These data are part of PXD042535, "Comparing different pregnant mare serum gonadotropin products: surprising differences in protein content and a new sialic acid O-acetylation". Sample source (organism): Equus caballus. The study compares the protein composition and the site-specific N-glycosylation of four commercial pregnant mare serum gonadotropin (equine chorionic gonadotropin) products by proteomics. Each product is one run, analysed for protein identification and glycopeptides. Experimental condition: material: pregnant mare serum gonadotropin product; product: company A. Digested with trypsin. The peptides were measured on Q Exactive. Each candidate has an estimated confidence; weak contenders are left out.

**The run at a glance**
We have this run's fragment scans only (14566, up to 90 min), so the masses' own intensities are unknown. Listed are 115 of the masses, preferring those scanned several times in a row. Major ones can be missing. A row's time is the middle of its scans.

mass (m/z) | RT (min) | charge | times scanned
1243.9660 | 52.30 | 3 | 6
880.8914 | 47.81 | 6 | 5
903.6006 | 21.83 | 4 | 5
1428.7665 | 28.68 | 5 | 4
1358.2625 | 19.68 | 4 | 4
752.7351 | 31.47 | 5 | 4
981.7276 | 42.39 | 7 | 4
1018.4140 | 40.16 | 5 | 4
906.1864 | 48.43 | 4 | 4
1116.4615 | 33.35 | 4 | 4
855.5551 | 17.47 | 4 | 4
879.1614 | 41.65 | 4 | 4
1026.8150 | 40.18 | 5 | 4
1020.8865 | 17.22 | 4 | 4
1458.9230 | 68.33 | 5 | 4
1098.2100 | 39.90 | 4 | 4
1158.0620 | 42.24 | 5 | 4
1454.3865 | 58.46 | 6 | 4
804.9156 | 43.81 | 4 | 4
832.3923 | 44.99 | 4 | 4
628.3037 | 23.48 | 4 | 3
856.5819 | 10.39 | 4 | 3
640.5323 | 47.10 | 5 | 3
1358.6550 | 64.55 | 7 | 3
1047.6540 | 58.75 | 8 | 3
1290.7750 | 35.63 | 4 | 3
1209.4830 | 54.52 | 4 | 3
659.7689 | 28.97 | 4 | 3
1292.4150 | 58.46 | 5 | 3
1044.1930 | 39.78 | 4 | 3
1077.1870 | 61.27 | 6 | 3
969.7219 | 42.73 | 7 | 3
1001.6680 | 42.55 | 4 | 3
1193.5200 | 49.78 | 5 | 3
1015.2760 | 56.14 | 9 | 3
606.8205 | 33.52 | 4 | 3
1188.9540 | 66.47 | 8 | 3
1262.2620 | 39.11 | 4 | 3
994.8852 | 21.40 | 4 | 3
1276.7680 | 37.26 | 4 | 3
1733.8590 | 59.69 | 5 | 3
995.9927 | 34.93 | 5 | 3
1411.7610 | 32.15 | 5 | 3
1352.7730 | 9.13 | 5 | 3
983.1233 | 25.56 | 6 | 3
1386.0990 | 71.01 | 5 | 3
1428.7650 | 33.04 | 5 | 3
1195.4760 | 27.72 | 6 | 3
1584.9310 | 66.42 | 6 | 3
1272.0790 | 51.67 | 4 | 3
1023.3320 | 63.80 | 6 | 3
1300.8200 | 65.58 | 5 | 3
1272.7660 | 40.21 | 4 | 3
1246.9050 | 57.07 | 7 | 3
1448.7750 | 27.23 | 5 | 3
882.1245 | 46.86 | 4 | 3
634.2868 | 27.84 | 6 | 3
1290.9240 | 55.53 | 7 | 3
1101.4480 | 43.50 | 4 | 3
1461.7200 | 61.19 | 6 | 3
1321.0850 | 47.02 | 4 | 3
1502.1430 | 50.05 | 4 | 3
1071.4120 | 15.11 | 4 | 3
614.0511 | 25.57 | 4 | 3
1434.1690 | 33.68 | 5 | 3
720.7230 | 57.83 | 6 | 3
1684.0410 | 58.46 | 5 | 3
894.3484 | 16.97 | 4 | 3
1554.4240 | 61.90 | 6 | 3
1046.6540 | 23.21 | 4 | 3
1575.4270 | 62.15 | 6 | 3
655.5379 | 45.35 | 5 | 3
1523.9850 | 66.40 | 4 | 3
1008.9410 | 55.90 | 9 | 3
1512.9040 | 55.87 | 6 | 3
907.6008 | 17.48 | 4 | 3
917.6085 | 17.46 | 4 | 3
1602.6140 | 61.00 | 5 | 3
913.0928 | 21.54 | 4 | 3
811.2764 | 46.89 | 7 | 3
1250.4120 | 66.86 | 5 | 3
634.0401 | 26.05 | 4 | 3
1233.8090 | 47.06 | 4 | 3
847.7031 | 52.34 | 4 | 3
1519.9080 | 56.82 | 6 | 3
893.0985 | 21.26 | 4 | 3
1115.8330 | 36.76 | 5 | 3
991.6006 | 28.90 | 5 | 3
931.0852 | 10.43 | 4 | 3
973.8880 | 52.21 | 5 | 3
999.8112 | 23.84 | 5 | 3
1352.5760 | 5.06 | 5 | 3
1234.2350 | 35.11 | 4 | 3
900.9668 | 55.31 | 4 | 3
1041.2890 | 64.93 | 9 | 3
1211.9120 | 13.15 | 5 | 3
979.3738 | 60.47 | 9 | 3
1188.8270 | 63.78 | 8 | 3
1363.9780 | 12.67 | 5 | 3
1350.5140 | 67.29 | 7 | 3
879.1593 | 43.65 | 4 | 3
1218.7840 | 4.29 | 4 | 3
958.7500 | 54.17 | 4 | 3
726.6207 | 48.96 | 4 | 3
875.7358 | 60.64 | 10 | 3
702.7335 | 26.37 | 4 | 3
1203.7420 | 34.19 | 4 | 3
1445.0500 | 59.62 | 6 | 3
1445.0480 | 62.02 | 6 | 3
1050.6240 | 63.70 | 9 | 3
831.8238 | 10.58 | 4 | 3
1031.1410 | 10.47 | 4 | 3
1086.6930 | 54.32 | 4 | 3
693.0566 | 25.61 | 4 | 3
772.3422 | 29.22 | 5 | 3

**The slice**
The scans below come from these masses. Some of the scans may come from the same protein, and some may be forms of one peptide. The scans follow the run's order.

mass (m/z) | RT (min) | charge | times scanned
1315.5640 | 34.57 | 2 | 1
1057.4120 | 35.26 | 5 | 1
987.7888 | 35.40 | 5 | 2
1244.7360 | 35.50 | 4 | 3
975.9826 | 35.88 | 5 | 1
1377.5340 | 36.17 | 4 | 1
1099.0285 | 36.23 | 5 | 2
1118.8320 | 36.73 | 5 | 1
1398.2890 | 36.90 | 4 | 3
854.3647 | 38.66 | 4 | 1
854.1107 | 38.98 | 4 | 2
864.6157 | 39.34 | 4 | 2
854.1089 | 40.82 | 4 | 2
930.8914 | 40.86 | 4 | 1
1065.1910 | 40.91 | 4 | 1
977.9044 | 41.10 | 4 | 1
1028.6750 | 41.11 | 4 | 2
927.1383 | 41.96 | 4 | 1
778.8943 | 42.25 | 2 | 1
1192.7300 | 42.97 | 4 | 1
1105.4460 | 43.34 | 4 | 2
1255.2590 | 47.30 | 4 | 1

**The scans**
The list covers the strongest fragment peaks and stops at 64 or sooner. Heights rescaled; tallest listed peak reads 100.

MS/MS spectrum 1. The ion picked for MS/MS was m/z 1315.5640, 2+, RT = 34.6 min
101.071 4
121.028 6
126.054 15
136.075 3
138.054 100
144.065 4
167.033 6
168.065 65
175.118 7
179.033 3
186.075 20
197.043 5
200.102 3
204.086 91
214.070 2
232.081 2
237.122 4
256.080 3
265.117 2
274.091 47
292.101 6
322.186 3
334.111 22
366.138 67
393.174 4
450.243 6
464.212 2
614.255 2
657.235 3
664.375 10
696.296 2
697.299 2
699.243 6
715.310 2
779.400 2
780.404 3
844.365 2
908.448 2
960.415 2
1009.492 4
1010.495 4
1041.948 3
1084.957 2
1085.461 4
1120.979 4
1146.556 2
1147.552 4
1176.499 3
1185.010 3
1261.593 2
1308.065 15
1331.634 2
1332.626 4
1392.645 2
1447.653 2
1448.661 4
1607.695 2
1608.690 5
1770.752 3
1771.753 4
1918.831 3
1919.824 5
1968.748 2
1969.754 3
Hits:
1. TYQASYFYC[Carbamidomethyl]DANHTEDTIQFR: high, 90%
Protein: Lipocalin/cytosolic fatty-acid binding domain-containing protein (LOC100050100, A0A9L0RPN5)
Peak identities:
* 664.38 = y5+
* 175.12 = y1+
* 450.24 = y3+
* 1010.50 = y8+ M+1
* 393.17 = b3+
* 237.12 = a2+
* 1009.49 = y8+
* 101.07 = imm Q
* 322.19 = y2+
* 136.08 = imm Y
* 1331.63 = y11+
* 908.45 = y7+
* 1146.56 = y9+
* 779.40 = y6+
* 464.21 = b4+
* 715.31 = y12-NH3++
* 265.12 = b2+
* 696.30 = b6-H2O+

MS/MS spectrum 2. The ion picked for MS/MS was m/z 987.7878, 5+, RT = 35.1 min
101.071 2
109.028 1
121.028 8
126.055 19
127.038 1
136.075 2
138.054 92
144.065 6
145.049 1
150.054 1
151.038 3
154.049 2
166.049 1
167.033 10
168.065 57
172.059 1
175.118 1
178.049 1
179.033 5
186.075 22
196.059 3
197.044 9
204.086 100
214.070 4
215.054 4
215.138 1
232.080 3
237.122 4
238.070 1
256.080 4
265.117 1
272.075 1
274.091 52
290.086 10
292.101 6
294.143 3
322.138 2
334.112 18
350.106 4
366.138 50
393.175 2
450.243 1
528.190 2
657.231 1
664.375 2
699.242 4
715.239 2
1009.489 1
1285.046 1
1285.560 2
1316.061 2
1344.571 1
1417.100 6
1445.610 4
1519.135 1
Hits: no confident match

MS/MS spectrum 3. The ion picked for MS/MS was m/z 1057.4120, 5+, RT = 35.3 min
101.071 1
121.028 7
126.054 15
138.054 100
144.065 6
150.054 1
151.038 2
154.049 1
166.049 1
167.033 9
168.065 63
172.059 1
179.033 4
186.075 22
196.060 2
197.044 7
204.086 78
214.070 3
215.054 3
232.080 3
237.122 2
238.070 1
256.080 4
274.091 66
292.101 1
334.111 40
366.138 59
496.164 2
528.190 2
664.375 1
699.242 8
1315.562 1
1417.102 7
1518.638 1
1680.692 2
Hits: no reliable match

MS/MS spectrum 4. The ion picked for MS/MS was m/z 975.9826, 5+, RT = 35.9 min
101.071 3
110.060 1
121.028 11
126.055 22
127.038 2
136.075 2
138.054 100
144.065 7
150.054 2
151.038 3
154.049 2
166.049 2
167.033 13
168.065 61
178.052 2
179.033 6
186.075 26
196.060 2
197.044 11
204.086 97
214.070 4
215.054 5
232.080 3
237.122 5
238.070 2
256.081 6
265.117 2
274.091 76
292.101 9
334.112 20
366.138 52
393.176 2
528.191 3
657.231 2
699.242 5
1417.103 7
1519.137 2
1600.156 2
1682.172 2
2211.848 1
Hits: no confident match

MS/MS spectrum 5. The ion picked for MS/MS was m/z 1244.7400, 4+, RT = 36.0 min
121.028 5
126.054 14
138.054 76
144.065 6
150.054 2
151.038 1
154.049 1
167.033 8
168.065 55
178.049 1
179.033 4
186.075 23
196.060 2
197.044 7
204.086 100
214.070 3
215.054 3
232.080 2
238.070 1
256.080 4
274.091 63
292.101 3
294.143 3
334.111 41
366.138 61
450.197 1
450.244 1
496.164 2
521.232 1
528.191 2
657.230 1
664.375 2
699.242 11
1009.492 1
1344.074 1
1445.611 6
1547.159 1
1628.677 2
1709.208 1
Hits: no reliable match

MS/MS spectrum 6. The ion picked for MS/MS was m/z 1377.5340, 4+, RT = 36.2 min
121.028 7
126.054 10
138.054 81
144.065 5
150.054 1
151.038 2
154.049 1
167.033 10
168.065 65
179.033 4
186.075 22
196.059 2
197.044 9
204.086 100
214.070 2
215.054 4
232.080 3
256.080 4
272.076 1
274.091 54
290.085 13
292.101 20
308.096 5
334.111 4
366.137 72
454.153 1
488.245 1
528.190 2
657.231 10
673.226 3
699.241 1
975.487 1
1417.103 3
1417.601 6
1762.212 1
Hits: none found

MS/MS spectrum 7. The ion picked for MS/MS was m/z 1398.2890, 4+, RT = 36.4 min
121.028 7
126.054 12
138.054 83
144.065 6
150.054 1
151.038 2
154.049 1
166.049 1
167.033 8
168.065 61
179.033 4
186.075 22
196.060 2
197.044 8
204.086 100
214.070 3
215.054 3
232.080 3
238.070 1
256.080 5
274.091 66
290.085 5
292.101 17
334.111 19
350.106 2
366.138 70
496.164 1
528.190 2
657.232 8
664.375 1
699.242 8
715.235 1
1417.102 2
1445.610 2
Hits: no confident match

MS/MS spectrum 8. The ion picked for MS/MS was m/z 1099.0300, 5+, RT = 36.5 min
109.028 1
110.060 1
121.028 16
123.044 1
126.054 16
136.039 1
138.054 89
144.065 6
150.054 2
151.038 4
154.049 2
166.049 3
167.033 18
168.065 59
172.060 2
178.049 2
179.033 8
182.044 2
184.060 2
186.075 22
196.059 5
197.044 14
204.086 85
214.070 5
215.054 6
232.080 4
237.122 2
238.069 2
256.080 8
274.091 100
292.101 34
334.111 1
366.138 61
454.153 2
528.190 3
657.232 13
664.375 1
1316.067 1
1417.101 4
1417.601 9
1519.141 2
Hits: no peptide assigned

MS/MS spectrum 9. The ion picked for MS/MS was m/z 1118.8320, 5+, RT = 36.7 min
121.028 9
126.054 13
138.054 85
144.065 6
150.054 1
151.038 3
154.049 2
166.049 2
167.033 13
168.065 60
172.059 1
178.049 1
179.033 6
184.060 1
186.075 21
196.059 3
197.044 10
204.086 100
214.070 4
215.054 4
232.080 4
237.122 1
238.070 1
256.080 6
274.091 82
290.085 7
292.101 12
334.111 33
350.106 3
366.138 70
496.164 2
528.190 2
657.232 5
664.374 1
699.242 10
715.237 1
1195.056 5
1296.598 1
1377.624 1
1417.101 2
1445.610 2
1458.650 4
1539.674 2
Hits: unidentified

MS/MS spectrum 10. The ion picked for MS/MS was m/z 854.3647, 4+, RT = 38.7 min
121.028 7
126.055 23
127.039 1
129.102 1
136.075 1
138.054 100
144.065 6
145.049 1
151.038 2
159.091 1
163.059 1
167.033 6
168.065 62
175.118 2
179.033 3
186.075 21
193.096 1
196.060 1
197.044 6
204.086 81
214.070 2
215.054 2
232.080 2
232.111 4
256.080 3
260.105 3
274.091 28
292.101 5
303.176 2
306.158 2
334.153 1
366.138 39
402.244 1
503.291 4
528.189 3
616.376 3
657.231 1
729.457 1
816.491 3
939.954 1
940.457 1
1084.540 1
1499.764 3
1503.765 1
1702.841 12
Hits:
1. C[Carbamidomethyl]VYN[Glycan:HexNAc4Hex5NeuAc1]FSILTVQR with an M+1 precursor: high, 90%
Protein: Lipocalin/cytosolic fatty-acid binding domain-containing protein (LOC100050100, A0A9L0RPN5)
Peak identities:
* 138.05 = oxonium HexNAc fragment
* 204.09 = oxonium HexNAc
* 168.07 = oxonium HexNAc-2H2O
* 366.14 = oxonium HexHexNAc
* 274.09 = oxonium NeuAc-H2O
* 186.08 = oxonium HexNAc-H2O
* 1702.84 = Y1+
* 144.07 = oxonium HexNAc fragment
* 292.10 = oxonium NeuAc
* 232.11 = a2+
* 503.29 = y4+
* 616.38 = y5+
* 260.11 = b2+
* 528.19 = oxonium Hex2HexNAc
* 1499.76 = Y0+
* 816.49 = y7+
* 303.18 = y2+
* 175.12 = y1+
* 402.24 = y3+
* 136.08 = imm Y
* 729.46 = y6+
* 657.23 = oxonium HexHexNAcNeuAc

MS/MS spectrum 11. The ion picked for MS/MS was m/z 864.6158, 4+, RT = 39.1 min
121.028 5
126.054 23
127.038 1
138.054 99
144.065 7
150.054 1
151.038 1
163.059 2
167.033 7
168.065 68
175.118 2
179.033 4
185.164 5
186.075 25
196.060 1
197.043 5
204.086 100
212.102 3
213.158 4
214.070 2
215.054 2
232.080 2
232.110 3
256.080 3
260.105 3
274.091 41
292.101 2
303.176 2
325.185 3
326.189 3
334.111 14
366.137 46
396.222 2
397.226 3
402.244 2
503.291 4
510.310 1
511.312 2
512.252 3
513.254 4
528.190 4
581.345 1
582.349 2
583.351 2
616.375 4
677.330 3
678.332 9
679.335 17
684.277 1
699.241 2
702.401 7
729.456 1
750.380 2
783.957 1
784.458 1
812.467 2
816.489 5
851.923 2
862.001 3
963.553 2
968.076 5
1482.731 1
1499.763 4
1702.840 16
Hits:
1. C[Carbamidomethyl]VYNFSILTVQR plus an N-glycan near 1955 Da; its composition is open, taking the precursor as the M+1 isotope peak: high, 90%
Protein: Lipocalin/cytosolic fatty-acid binding domain-containing protein (LOC100050100, A0A9L0RPN5)
Peak identities:
* 204.09 = oxonium HexNAc
* 138.05 = oxonium HexNAc fragment
* 168.07 = oxonium HexNAc-2H2O
* 366.14 = oxonium HexHexNAc
* 274.09 = oxonium NeuAc-H2O
* 186.08 = oxonium HexNAc-H2O
* 1702.84 = Y1+
* 144.07 = oxonium HexNAc fragment
* 816.49 = y7+
* 616.38 = y5+
* 1499.76 = Y0+
* 503.29 = y4+
* 528.19 = oxonium Hex2HexNAc
* 232.11 = a2+
* 260.11 = b2+
* 851.92 = Y1++
* 750.38 = Y0++
* 303.18 = y2+
* 963.55 = y8+
* 292.10 = oxonium NeuAc
* 402.24 = y3+
* 175.12 = y1+
* 729.46 = y6+
* 684.28 = b5+

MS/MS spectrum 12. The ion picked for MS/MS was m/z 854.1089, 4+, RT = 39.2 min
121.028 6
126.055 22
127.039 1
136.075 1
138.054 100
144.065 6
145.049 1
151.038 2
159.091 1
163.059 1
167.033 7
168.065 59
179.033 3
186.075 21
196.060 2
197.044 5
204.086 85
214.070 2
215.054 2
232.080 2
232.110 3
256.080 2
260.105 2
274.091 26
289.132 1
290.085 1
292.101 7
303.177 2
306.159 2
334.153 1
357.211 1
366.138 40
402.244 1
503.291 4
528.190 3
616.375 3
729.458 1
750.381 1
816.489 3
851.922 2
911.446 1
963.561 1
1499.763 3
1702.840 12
Hits:
1. C[Carbamidomethyl]VYNFSILTVQR, glycosylated (about 1914 Da of glycan, composition uncertain): high, 90%
Protein: Lipocalin/cytosolic fatty-acid binding domain-containing protein (LOC100050100, A0A9L0RPN5)
Peak identities:
* 138.05 = oxonium HexNAc fragment
* 204.09 = oxonium HexNAc
* 168.07 = oxonium HexNAc-2H2O
* 366.14 = oxonium HexHexNAc
* 274.09 = oxonium NeuAc-H2O
* 186.08 = oxonium HexNAc-H2O
* 1702.84 = Y1+
* 292.10 = oxonium NeuAc
* 144.07 = oxonium HexNAc fragment
* 503.29 = y4+
* 616.38 = y5+
* 528.19 = oxonium Hex2HexNAc
* 1499.76 = Y0+
* 232.11 = a2+
* 816.49 = y7+
* 260.11 = b2+
* 851.92 = Y1++
* 303.18 = y2+
* 963.56 = y8+
* 750.38 = Y0++
* 402.24 = y3+
* 729.46 = y6+
* 136.08 = imm Y

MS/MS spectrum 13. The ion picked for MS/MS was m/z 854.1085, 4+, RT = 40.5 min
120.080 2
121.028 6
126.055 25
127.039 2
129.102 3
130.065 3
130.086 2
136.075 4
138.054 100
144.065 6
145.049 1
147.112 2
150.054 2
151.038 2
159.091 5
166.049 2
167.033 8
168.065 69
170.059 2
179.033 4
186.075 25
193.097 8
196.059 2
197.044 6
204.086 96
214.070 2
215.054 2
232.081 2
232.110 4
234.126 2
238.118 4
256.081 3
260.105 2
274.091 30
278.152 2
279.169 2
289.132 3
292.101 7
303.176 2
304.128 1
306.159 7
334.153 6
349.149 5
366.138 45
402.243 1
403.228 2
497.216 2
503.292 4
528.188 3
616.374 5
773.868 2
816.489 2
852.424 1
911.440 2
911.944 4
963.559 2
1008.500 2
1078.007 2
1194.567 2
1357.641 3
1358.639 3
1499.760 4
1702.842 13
Hits:
1. C[Carbamidomethyl]VYNFSILTVQR carrying about 1914 Da of N-glycan of unsettled composition: high, 90%
Protein: Lipocalin/cytosolic fatty-acid binding domain-containing protein (LOC100050100, A0A9L0RPN5)
Peak identities:
* 138.05 = oxonium HexNAc fragment
* 204.09 = oxonium HexNAc
* 168.07 = oxonium HexNAc-2H2O
* 366.14 = oxonium HexHexNAc
* 274.09 = oxonium NeuAc-H2O
* 186.08 = oxonium HexNAc-H2O
* 1702.84 = Y1+
* 292.10 = oxonium NeuAc
* 144.07 = oxonium HexNAc fragment
* 349.15 = internal NFS
* 616.37 = y5+
* 136.08 = imm Y
* 503.29 = y4+
* 232.11 = a2+
* 1499.76 = Y0+
* 528.19 = oxonium Hex2HexNAc
* 816.49 = y7+
* 260.11 = b2+
* 120.08 = imm F
* 303.18 = y2+
* 963.56 = y8+
* 402.24 = y3+

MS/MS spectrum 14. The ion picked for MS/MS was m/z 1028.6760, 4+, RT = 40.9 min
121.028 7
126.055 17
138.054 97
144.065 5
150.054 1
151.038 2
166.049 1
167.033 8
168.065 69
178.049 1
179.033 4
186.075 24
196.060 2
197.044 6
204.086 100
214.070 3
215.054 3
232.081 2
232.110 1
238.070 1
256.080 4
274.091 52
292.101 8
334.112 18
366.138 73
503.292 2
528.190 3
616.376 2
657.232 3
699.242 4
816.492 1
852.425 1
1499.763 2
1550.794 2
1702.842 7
Hits:
1. C[Carbamidomethyl]VYN[Glycan:HexNAc6Hex5NeuAc2]FSILTVQR with an M+1 precursor: high, 90%
Protein: Lipocalin/cytosolic fatty-acid binding domain-containing protein (LOC100050100, A0A9L0RPN5)
Peak identities:
* 204.09 = oxonium HexNAc
* 138.05 = oxonium HexNAc fragment
* 366.14 = oxonium HexHexNAc
* 168.07 = oxonium HexNAc-2H2O
* 274.09 = oxonium NeuAc-H2O
* 186.08 = oxonium HexNAc-H2O
* 292.10 = oxonium NeuAc
* 1702.84 = Y1+
* 144.07 = oxonium HexNAc fragment
* 657.23 = oxonium HexHexNAcNeuAc
* 528.19 = oxonium Hex2HexNAc
* 1499.76 = Y0+
* 503.29 = y4+
* 616.38 = y5+
* 232.11 = a2+
* 816.49 = y7+

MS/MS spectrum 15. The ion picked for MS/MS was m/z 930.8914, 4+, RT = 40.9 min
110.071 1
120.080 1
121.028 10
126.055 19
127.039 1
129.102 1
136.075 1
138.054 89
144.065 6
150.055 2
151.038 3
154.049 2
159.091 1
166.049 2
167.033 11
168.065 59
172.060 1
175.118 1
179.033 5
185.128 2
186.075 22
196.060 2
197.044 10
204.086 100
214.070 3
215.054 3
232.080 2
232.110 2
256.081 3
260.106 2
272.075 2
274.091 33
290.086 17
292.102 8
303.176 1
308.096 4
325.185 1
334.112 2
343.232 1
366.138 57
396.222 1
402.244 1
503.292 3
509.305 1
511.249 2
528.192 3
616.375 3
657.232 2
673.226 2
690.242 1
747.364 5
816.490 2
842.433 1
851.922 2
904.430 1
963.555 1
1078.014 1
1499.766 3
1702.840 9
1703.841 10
Hits:
1. C[Carbamidomethyl]VYN[Glycan:HexNAc4Hex5NeuAc1NeuGc1]FSILTVQR: high, 90%
Protein: Lipocalin/cytosolic fatty-acid binding domain-containing protein (LOC100050100, A0A9L0RPN5)
Peak identities:
* 204.09 = oxonium HexNAc
* 138.05 = oxonium HexNAc fragment
* 168.07 = oxonium HexNAc-2H2O
* 366.14 = oxonium HexHexNAc
* 274.09 = oxonium NeuAc-H2O
* 186.08 = oxonium HexNAc-H2O
* 290.09 = oxonium NeuGc-H2O
* 1703.84 = Y1+ M+1
* 1702.84 = Y1+
* 292.10 = oxonium NeuAc
* 144.07 = oxonium HexNAc fragment
* 308.10 = oxonium NeuGc
* 528.19 = oxonium Hex2HexNAc
* 616.38 = y5+
* 503.29 = y4+
* 1499.77 = Y0+
* 232.11 = a2+
* 260.11 = b2+
* 851.92 = Y1++
* 816.49 = y7+
* 657.23 = oxonium HexHexNAcNeuAc
* 303.18 = y2+
* 175.12 = y1+
* 963.56 = y8+
* 402.24 = y3+
* 120.08 = imm F
* 136.08 = imm Y

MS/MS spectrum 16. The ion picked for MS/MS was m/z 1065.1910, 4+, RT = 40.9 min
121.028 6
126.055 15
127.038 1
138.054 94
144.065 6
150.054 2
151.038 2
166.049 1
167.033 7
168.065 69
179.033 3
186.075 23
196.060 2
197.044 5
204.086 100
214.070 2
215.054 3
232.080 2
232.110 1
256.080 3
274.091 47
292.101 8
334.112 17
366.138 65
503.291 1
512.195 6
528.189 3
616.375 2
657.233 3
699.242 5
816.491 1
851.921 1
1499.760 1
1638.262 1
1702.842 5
Hits:
1. C[Carbamidomethyl]VYN[Glycan:HexNAc6Hex5Fuc1NeuAc2]FSILTVQR with an M+1 precursor: high, 90%
Protein: Lipocalin/cytosolic fatty-acid binding domain-containing protein (LOC100050100, A0A9L0RPN5)
Peak identities:
* 204.09 = oxonium HexNAc
* 138.05 = oxonium HexNAc fragment
* 168.07 = oxonium HexNAc-2H2O
* 366.14 = oxonium HexHexNAc
* 274.09 = oxonium NeuAc-H2O
* 186.08 = oxonium HexNAc-H2O
* 292.10 = oxonium NeuAc
* 512.20 = oxonium HexHexNAcFuc
* 144.07 = oxonium HexNAc fragment
* 1702.84 = Y1+
* 528.19 = oxonium Hex2HexNAc
* 657.23 = oxonium HexHexNAcNeuAc
* 616.38 = y5+
* 503.29 = y4+
* 816.49 = y7+
* 1499.76 = Y0+
* 232.11 = a2+
* 851.92 = Y1++

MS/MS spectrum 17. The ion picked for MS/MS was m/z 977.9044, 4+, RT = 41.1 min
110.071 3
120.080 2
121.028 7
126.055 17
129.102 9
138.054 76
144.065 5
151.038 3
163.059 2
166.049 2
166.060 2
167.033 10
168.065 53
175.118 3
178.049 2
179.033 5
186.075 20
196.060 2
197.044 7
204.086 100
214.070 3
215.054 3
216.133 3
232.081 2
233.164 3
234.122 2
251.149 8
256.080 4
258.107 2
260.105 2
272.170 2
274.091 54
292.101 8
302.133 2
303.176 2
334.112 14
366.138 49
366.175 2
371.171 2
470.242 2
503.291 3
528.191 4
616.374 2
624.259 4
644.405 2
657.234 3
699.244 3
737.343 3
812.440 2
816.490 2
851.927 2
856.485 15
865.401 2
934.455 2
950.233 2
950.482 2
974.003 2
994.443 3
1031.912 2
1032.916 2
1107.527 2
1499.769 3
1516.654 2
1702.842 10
Hits:
1. C[Carbamidomethyl]VYN[Glycan:HexNAc5Hex5NeuAc2]FSILTVQR with an M+1 precursor: high, 90%
Protein: Lipocalin/cytosolic fatty-acid binding domain-containing protein (LOC100050100, A0A9L0RPN5)
Peak identities:
* 204.09 = oxonium HexNAc
* 138.05 = oxonium HexNAc fragment
* 274.09 = oxonium NeuAc-H2O
* 168.07 = oxonium HexNAc-2H2O
* 366.14 = oxonium HexHexNAc
* 186.08 = oxonium HexNAc-H2O
* 1702.84 = Y1+
* 292.10 = oxonium NeuAc
* 144.07 = oxonium HexNAc fragment
* 528.19 = oxonium Hex2HexNAc
* 503.29 = y4+
* 175.12 = y1+
* 1499.77 = Y0+
* 657.23 = oxonium HexHexNAcNeuAc
* 616.37 = y5+
* 816.49 = y7+
* 260.11 = b2+
* 851.93 = Y1++
* 120.08 = imm F
* 303.18 = y2+

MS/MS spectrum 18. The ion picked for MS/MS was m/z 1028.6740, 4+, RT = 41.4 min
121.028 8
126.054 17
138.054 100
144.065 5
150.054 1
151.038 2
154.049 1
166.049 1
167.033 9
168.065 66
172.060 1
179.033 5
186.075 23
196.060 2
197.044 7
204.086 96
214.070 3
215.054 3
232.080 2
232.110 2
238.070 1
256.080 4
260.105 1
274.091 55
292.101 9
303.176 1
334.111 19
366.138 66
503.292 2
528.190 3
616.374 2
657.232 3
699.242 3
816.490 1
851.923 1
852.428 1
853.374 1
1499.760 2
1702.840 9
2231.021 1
Hits:
1. C[Carbamidomethyl]VYN[Glycan:HexNAc6Hex5NeuAc2]FSILTVQR with an M+1 precursor: high, 90%
Protein: Lipocalin/cytosolic fatty-acid binding domain-containing protein (LOC100050100, A0A9L0RPN5)
Peak identities:
* 138.05 = oxonium HexNAc fragment
* 204.09 = oxonium HexNAc
* 168.07 = oxonium HexNAc-2H2O
* 366.14 = oxonium HexHexNAc
* 274.09 = oxonium NeuAc-H2O
* 186.08 = oxonium HexNAc-H2O
* 1702.84 = Y1+
* 292.10 = oxonium NeuAc
* 144.07 = oxonium HexNAc fragment
* 528.19 = oxonium Hex2HexNAc
* 657.23 = oxonium HexHexNAcNeuAc
* 503.29 = y4+
* 616.37 = y5+
* 1499.76 = Y0+
* 232.11 = a2+
* 852.43 = Y1++ M+1
* 816.49 = y7+
* 260.11 = b2+
* 851.92 = Y1++
* 303.18 = y2+

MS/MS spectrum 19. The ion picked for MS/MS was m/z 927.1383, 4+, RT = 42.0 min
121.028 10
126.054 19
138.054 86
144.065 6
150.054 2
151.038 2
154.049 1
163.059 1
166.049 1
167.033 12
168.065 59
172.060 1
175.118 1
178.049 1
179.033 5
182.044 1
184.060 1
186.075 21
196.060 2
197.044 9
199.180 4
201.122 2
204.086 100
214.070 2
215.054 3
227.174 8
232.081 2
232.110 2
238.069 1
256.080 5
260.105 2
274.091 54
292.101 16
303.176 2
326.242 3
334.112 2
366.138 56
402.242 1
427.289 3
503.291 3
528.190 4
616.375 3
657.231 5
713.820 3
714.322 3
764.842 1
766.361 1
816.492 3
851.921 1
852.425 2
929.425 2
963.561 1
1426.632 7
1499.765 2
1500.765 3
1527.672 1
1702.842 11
Hits:
1. C[Carbamidomethyl]VYN[Glycan:HexNAc4Hex5NeuAc2]FSILTVQR with an M+1 precursor: high, 90%
Protein: Lipocalin/cytosolic fatty-acid binding domain-containing protein (LOC100050100, A0A9L0RPN5)
Peak identities:
* 204.09 = oxonium HexNAc
* 138.05 = oxonium HexNAc fragment
* 168.07 = oxonium HexNAc-2H2O
* 366.14 = oxonium HexHexNAc
* 274.09 = oxonium NeuAc-H2O
* 186.08 = oxonium HexNAc-H2O
* 292.10 = oxonium NeuAc
* 1702.84 = Y1+
* 227.17 = internal IL
* 144.07 = oxonium HexNAc fragment
* 657.23 = oxonium HexHexNAcNeuAc
* 199.18 = internal IL-CO
* 528.19 = oxonium Hex2HexNAc
* 616.38 = y5+
* 816.49 = y7+
* 503.29 = y4+
* 427.29 = internal ILTV
* 1500.77 = Y0+ M+1
* 1499.77 = Y0+
* 852.43 = Y1++ M+1
* 232.11 = a2+
* 260.11 = b2+
* 201.12 = internal SI
* 303.18 = y2+
* 175.12 = y1+
* 402.24 = y3+
* 963.56 = y8+
* 851.92 = Y1++

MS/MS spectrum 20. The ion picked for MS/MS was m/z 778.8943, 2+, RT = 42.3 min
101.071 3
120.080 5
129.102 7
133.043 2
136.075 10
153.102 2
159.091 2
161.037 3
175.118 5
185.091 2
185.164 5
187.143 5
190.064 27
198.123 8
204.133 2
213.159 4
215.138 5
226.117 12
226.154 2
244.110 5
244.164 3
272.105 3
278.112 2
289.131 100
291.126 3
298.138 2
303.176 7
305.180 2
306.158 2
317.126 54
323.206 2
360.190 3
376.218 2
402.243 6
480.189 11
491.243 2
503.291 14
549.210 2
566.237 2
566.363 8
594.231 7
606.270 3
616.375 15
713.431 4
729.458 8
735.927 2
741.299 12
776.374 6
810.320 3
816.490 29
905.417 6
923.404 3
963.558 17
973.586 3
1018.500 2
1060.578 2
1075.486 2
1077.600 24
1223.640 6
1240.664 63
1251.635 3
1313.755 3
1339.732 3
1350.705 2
Hits:
1. [Carbamidomethyl]-C[Carbamidomethyl]VYNFSILTVQR: moderate, 75%
Protein: Lipocalin/cytosolic fatty-acid binding domain-containing protein (LOC100050100, A0A9L0RPN5), if the peptide is right
Peak identities:
* 289.13 = a2+
* 1240.66 = y10+
* 317.13 = b2+
* 816.49 = y7+
* 190.06 = a1+
* 1077.60 = y9+
* 963.56 = y8+
* 616.38 = y5+
* 503.29 = y4+
* 741.30 = b5+
* 480.19 = b3+
* 136.08 = imm Y
* 729.46 = y6+
* 594.23 = b4+
* 303.18 = y2+
* 1223.64 = y10-NH3+
* 402.24 = y3+
* 120.08 = imm F
* 175.12 = y1+
* 187.14 = internal LT-CO
* 215.14 = internal LT
* 101.07 = imm Q
* 810.32 = b6-H2O+
* 923.40 = b7-H2O+
* 1339.73 = y11+
* 278.11 = internal YN
* 133.04 = imm C(cam)
* 1060.58 = y9-NH3+
* 566.24 = a4+

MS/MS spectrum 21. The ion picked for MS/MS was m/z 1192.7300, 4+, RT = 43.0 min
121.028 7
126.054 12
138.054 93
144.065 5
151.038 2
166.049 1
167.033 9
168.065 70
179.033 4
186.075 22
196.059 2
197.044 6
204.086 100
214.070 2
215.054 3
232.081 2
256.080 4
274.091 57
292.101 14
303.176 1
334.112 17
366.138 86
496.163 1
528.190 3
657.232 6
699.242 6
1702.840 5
Hits: unknown

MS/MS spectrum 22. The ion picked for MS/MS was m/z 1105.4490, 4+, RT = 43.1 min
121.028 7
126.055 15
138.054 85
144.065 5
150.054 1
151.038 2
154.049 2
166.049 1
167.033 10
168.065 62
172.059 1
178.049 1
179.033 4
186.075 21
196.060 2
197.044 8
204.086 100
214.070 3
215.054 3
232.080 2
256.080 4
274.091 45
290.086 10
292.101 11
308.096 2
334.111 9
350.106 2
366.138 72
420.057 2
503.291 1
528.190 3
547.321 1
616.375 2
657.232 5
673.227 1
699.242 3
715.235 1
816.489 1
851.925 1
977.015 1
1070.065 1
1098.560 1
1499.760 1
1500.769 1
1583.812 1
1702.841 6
Hits:
1. C[Carbamidomethyl]VYN[Glycan:HexNAc6Hex5NeuAc2NeuGc1]FSILTVQR with an M+1 precursor: high, 90%
Protein: Lipocalin/cytosolic fatty-acid binding domain-containing protein (LOC100050100, A0A9L0RPN5)
Peak identities:
* 204.09 = oxonium HexNAc
* 138.05 = oxonium HexNAc fragment
* 366.14 = oxonium HexHexNAc
* 168.07 = oxonium HexNAc-2H2O
* 274.09 = oxonium NeuAc-H2O
* 186.08 = oxonium HexNAc-H2O
* 292.10 = oxonium NeuAc
* 290.09 = oxonium NeuGc-H2O
* 1702.84 = Y1+
* 144.07 = oxonium HexNAc fragment
* 657.23 = oxonium HexHexNAcNeuAc
* 528.19 = oxonium Hex2HexNAc
* 616.38 = y5+
* 308.10 = oxonium NeuGc
* 816.49 = y7+
* 503.29 = y4+
* 1500.77 = Y0+ M+1
* 851.93 = Y1++
* 1499.76 = Y0+

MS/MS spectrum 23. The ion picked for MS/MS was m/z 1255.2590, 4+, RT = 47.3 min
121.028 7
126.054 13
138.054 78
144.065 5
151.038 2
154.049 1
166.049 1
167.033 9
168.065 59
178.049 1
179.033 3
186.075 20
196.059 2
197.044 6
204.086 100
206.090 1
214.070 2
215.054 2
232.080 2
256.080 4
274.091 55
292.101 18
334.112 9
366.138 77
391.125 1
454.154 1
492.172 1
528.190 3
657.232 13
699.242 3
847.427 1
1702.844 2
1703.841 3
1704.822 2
Hits: unidentified

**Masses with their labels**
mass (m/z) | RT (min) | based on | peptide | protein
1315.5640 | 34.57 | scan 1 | TYQASYFYC[Carbamidomethyl]DANHTEDTIQFR | Lipocalin/cytosolic fatty-acid binding domain-containing protein (A0A9L0RPN5)
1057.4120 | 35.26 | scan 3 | not assigned | -
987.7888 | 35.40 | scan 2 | not assigned | -
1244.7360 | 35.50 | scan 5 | not assigned | -
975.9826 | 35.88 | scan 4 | not assigned | -
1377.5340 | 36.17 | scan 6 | not assigned | -
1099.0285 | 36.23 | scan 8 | not assigned | -
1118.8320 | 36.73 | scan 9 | not assigned | -
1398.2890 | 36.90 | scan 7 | not assigned | -
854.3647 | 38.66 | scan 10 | C[Carbamidomethyl]VYN[Glycan:HexNAc4Hex5NeuAc1]FSILTVQR with an M+1 precursor | Lipocalin/cytosolic fatty-acid binding domain-containing protein (A0A9L0RPN5)
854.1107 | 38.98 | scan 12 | C[Carbamidomethyl]VYNFSILTVQR carrying about 1914 Da of N-glycan of unsettled composition | Lipocalin/cytosolic fatty-acid binding domain-containing protein (A0A9L0RPN5)
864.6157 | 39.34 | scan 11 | C[Carbamidomethyl]VYNFSILTVQR, glycosylated (about 1955 Da of glycan, composition uncertain), taking the precursor as the M+1 isotope peak | Lipocalin/cytosolic fatty-acid binding domain-containing protein (A0A9L0RPN5)
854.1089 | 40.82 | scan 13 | C[Carbamidomethyl]VYNFSILTVQR carrying about 1914 Da of N-glycan of unsettled composition | Lipocalin/cytosolic fatty-acid binding domain-containing protein (A0A9L0RPN5)
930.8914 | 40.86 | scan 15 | C[Carbamidomethyl]VYN[Glycan:HexNAc4Hex5NeuAc1NeuGc1]FSILTVQR | Lipocalin/cytosolic fatty-acid binding domain-containing protein (A0A9L0RPN5)
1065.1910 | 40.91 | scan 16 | C[Carbamidomethyl]VYN[Glycan:HexNAc6Hex5Fuc1NeuAc2]FSILTVQR with an M+1 precursor | Lipocalin/cytosolic fatty-acid binding domain-containing protein (A0A9L0RPN5)
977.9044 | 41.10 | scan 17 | C[Carbamidomethyl]VYN[Glycan:HexNAc5Hex5NeuAc2]FSILTVQR with an M+1 precursor | Lipocalin/cytosolic fatty-acid binding domain-containing protein (A0A9L0RPN5)
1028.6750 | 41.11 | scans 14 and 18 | C[Carbamidomethyl]VYN[Glycan:HexNAc6Hex5NeuAc2]FSILTVQR with an M+1 precursor | Lipocalin/cytosolic fatty-acid binding domain-containing protein (A0A9L0RPN5)
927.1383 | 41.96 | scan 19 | C[Carbamidomethyl]VYN[Glycan:HexNAc4Hex5NeuAc2]FSILTVQR with an M+1 precursor | Lipocalin/cytosolic fatty-acid binding domain-containing protein (A0A9L0RPN5)
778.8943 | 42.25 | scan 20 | [Carbamidomethyl]-C[Carbamidomethyl]VYNFSILTVQR (uncertain) | Lipocalin/cytosolic fatty-acid binding domain-containing protein (A0A9L0RPN5), if the peptide is right
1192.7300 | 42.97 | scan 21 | not assigned | -
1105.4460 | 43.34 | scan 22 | C[Carbamidomethyl]VYN[Glycan:HexNAc6Hex5NeuAc2NeuGc1]FSILTVQR with an M+1 precursor | Lipocalin/cytosolic fatty-acid binding domain-containing protein (A0A9L0RPN5)
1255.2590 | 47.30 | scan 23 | not assigned | -

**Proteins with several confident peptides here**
- Scans 1, 10, 11, 12, 13, 14, 15, 16, 17, 18, 19 and 22: 2 peptides of Lipocalin/cytosolic fatty-acid binding domain-containing protein (LOC100050100, A0A9L0RPN5). These scans cover residues 61-81 and 90-101 of its 201 residues. Scan 20 may belong here too.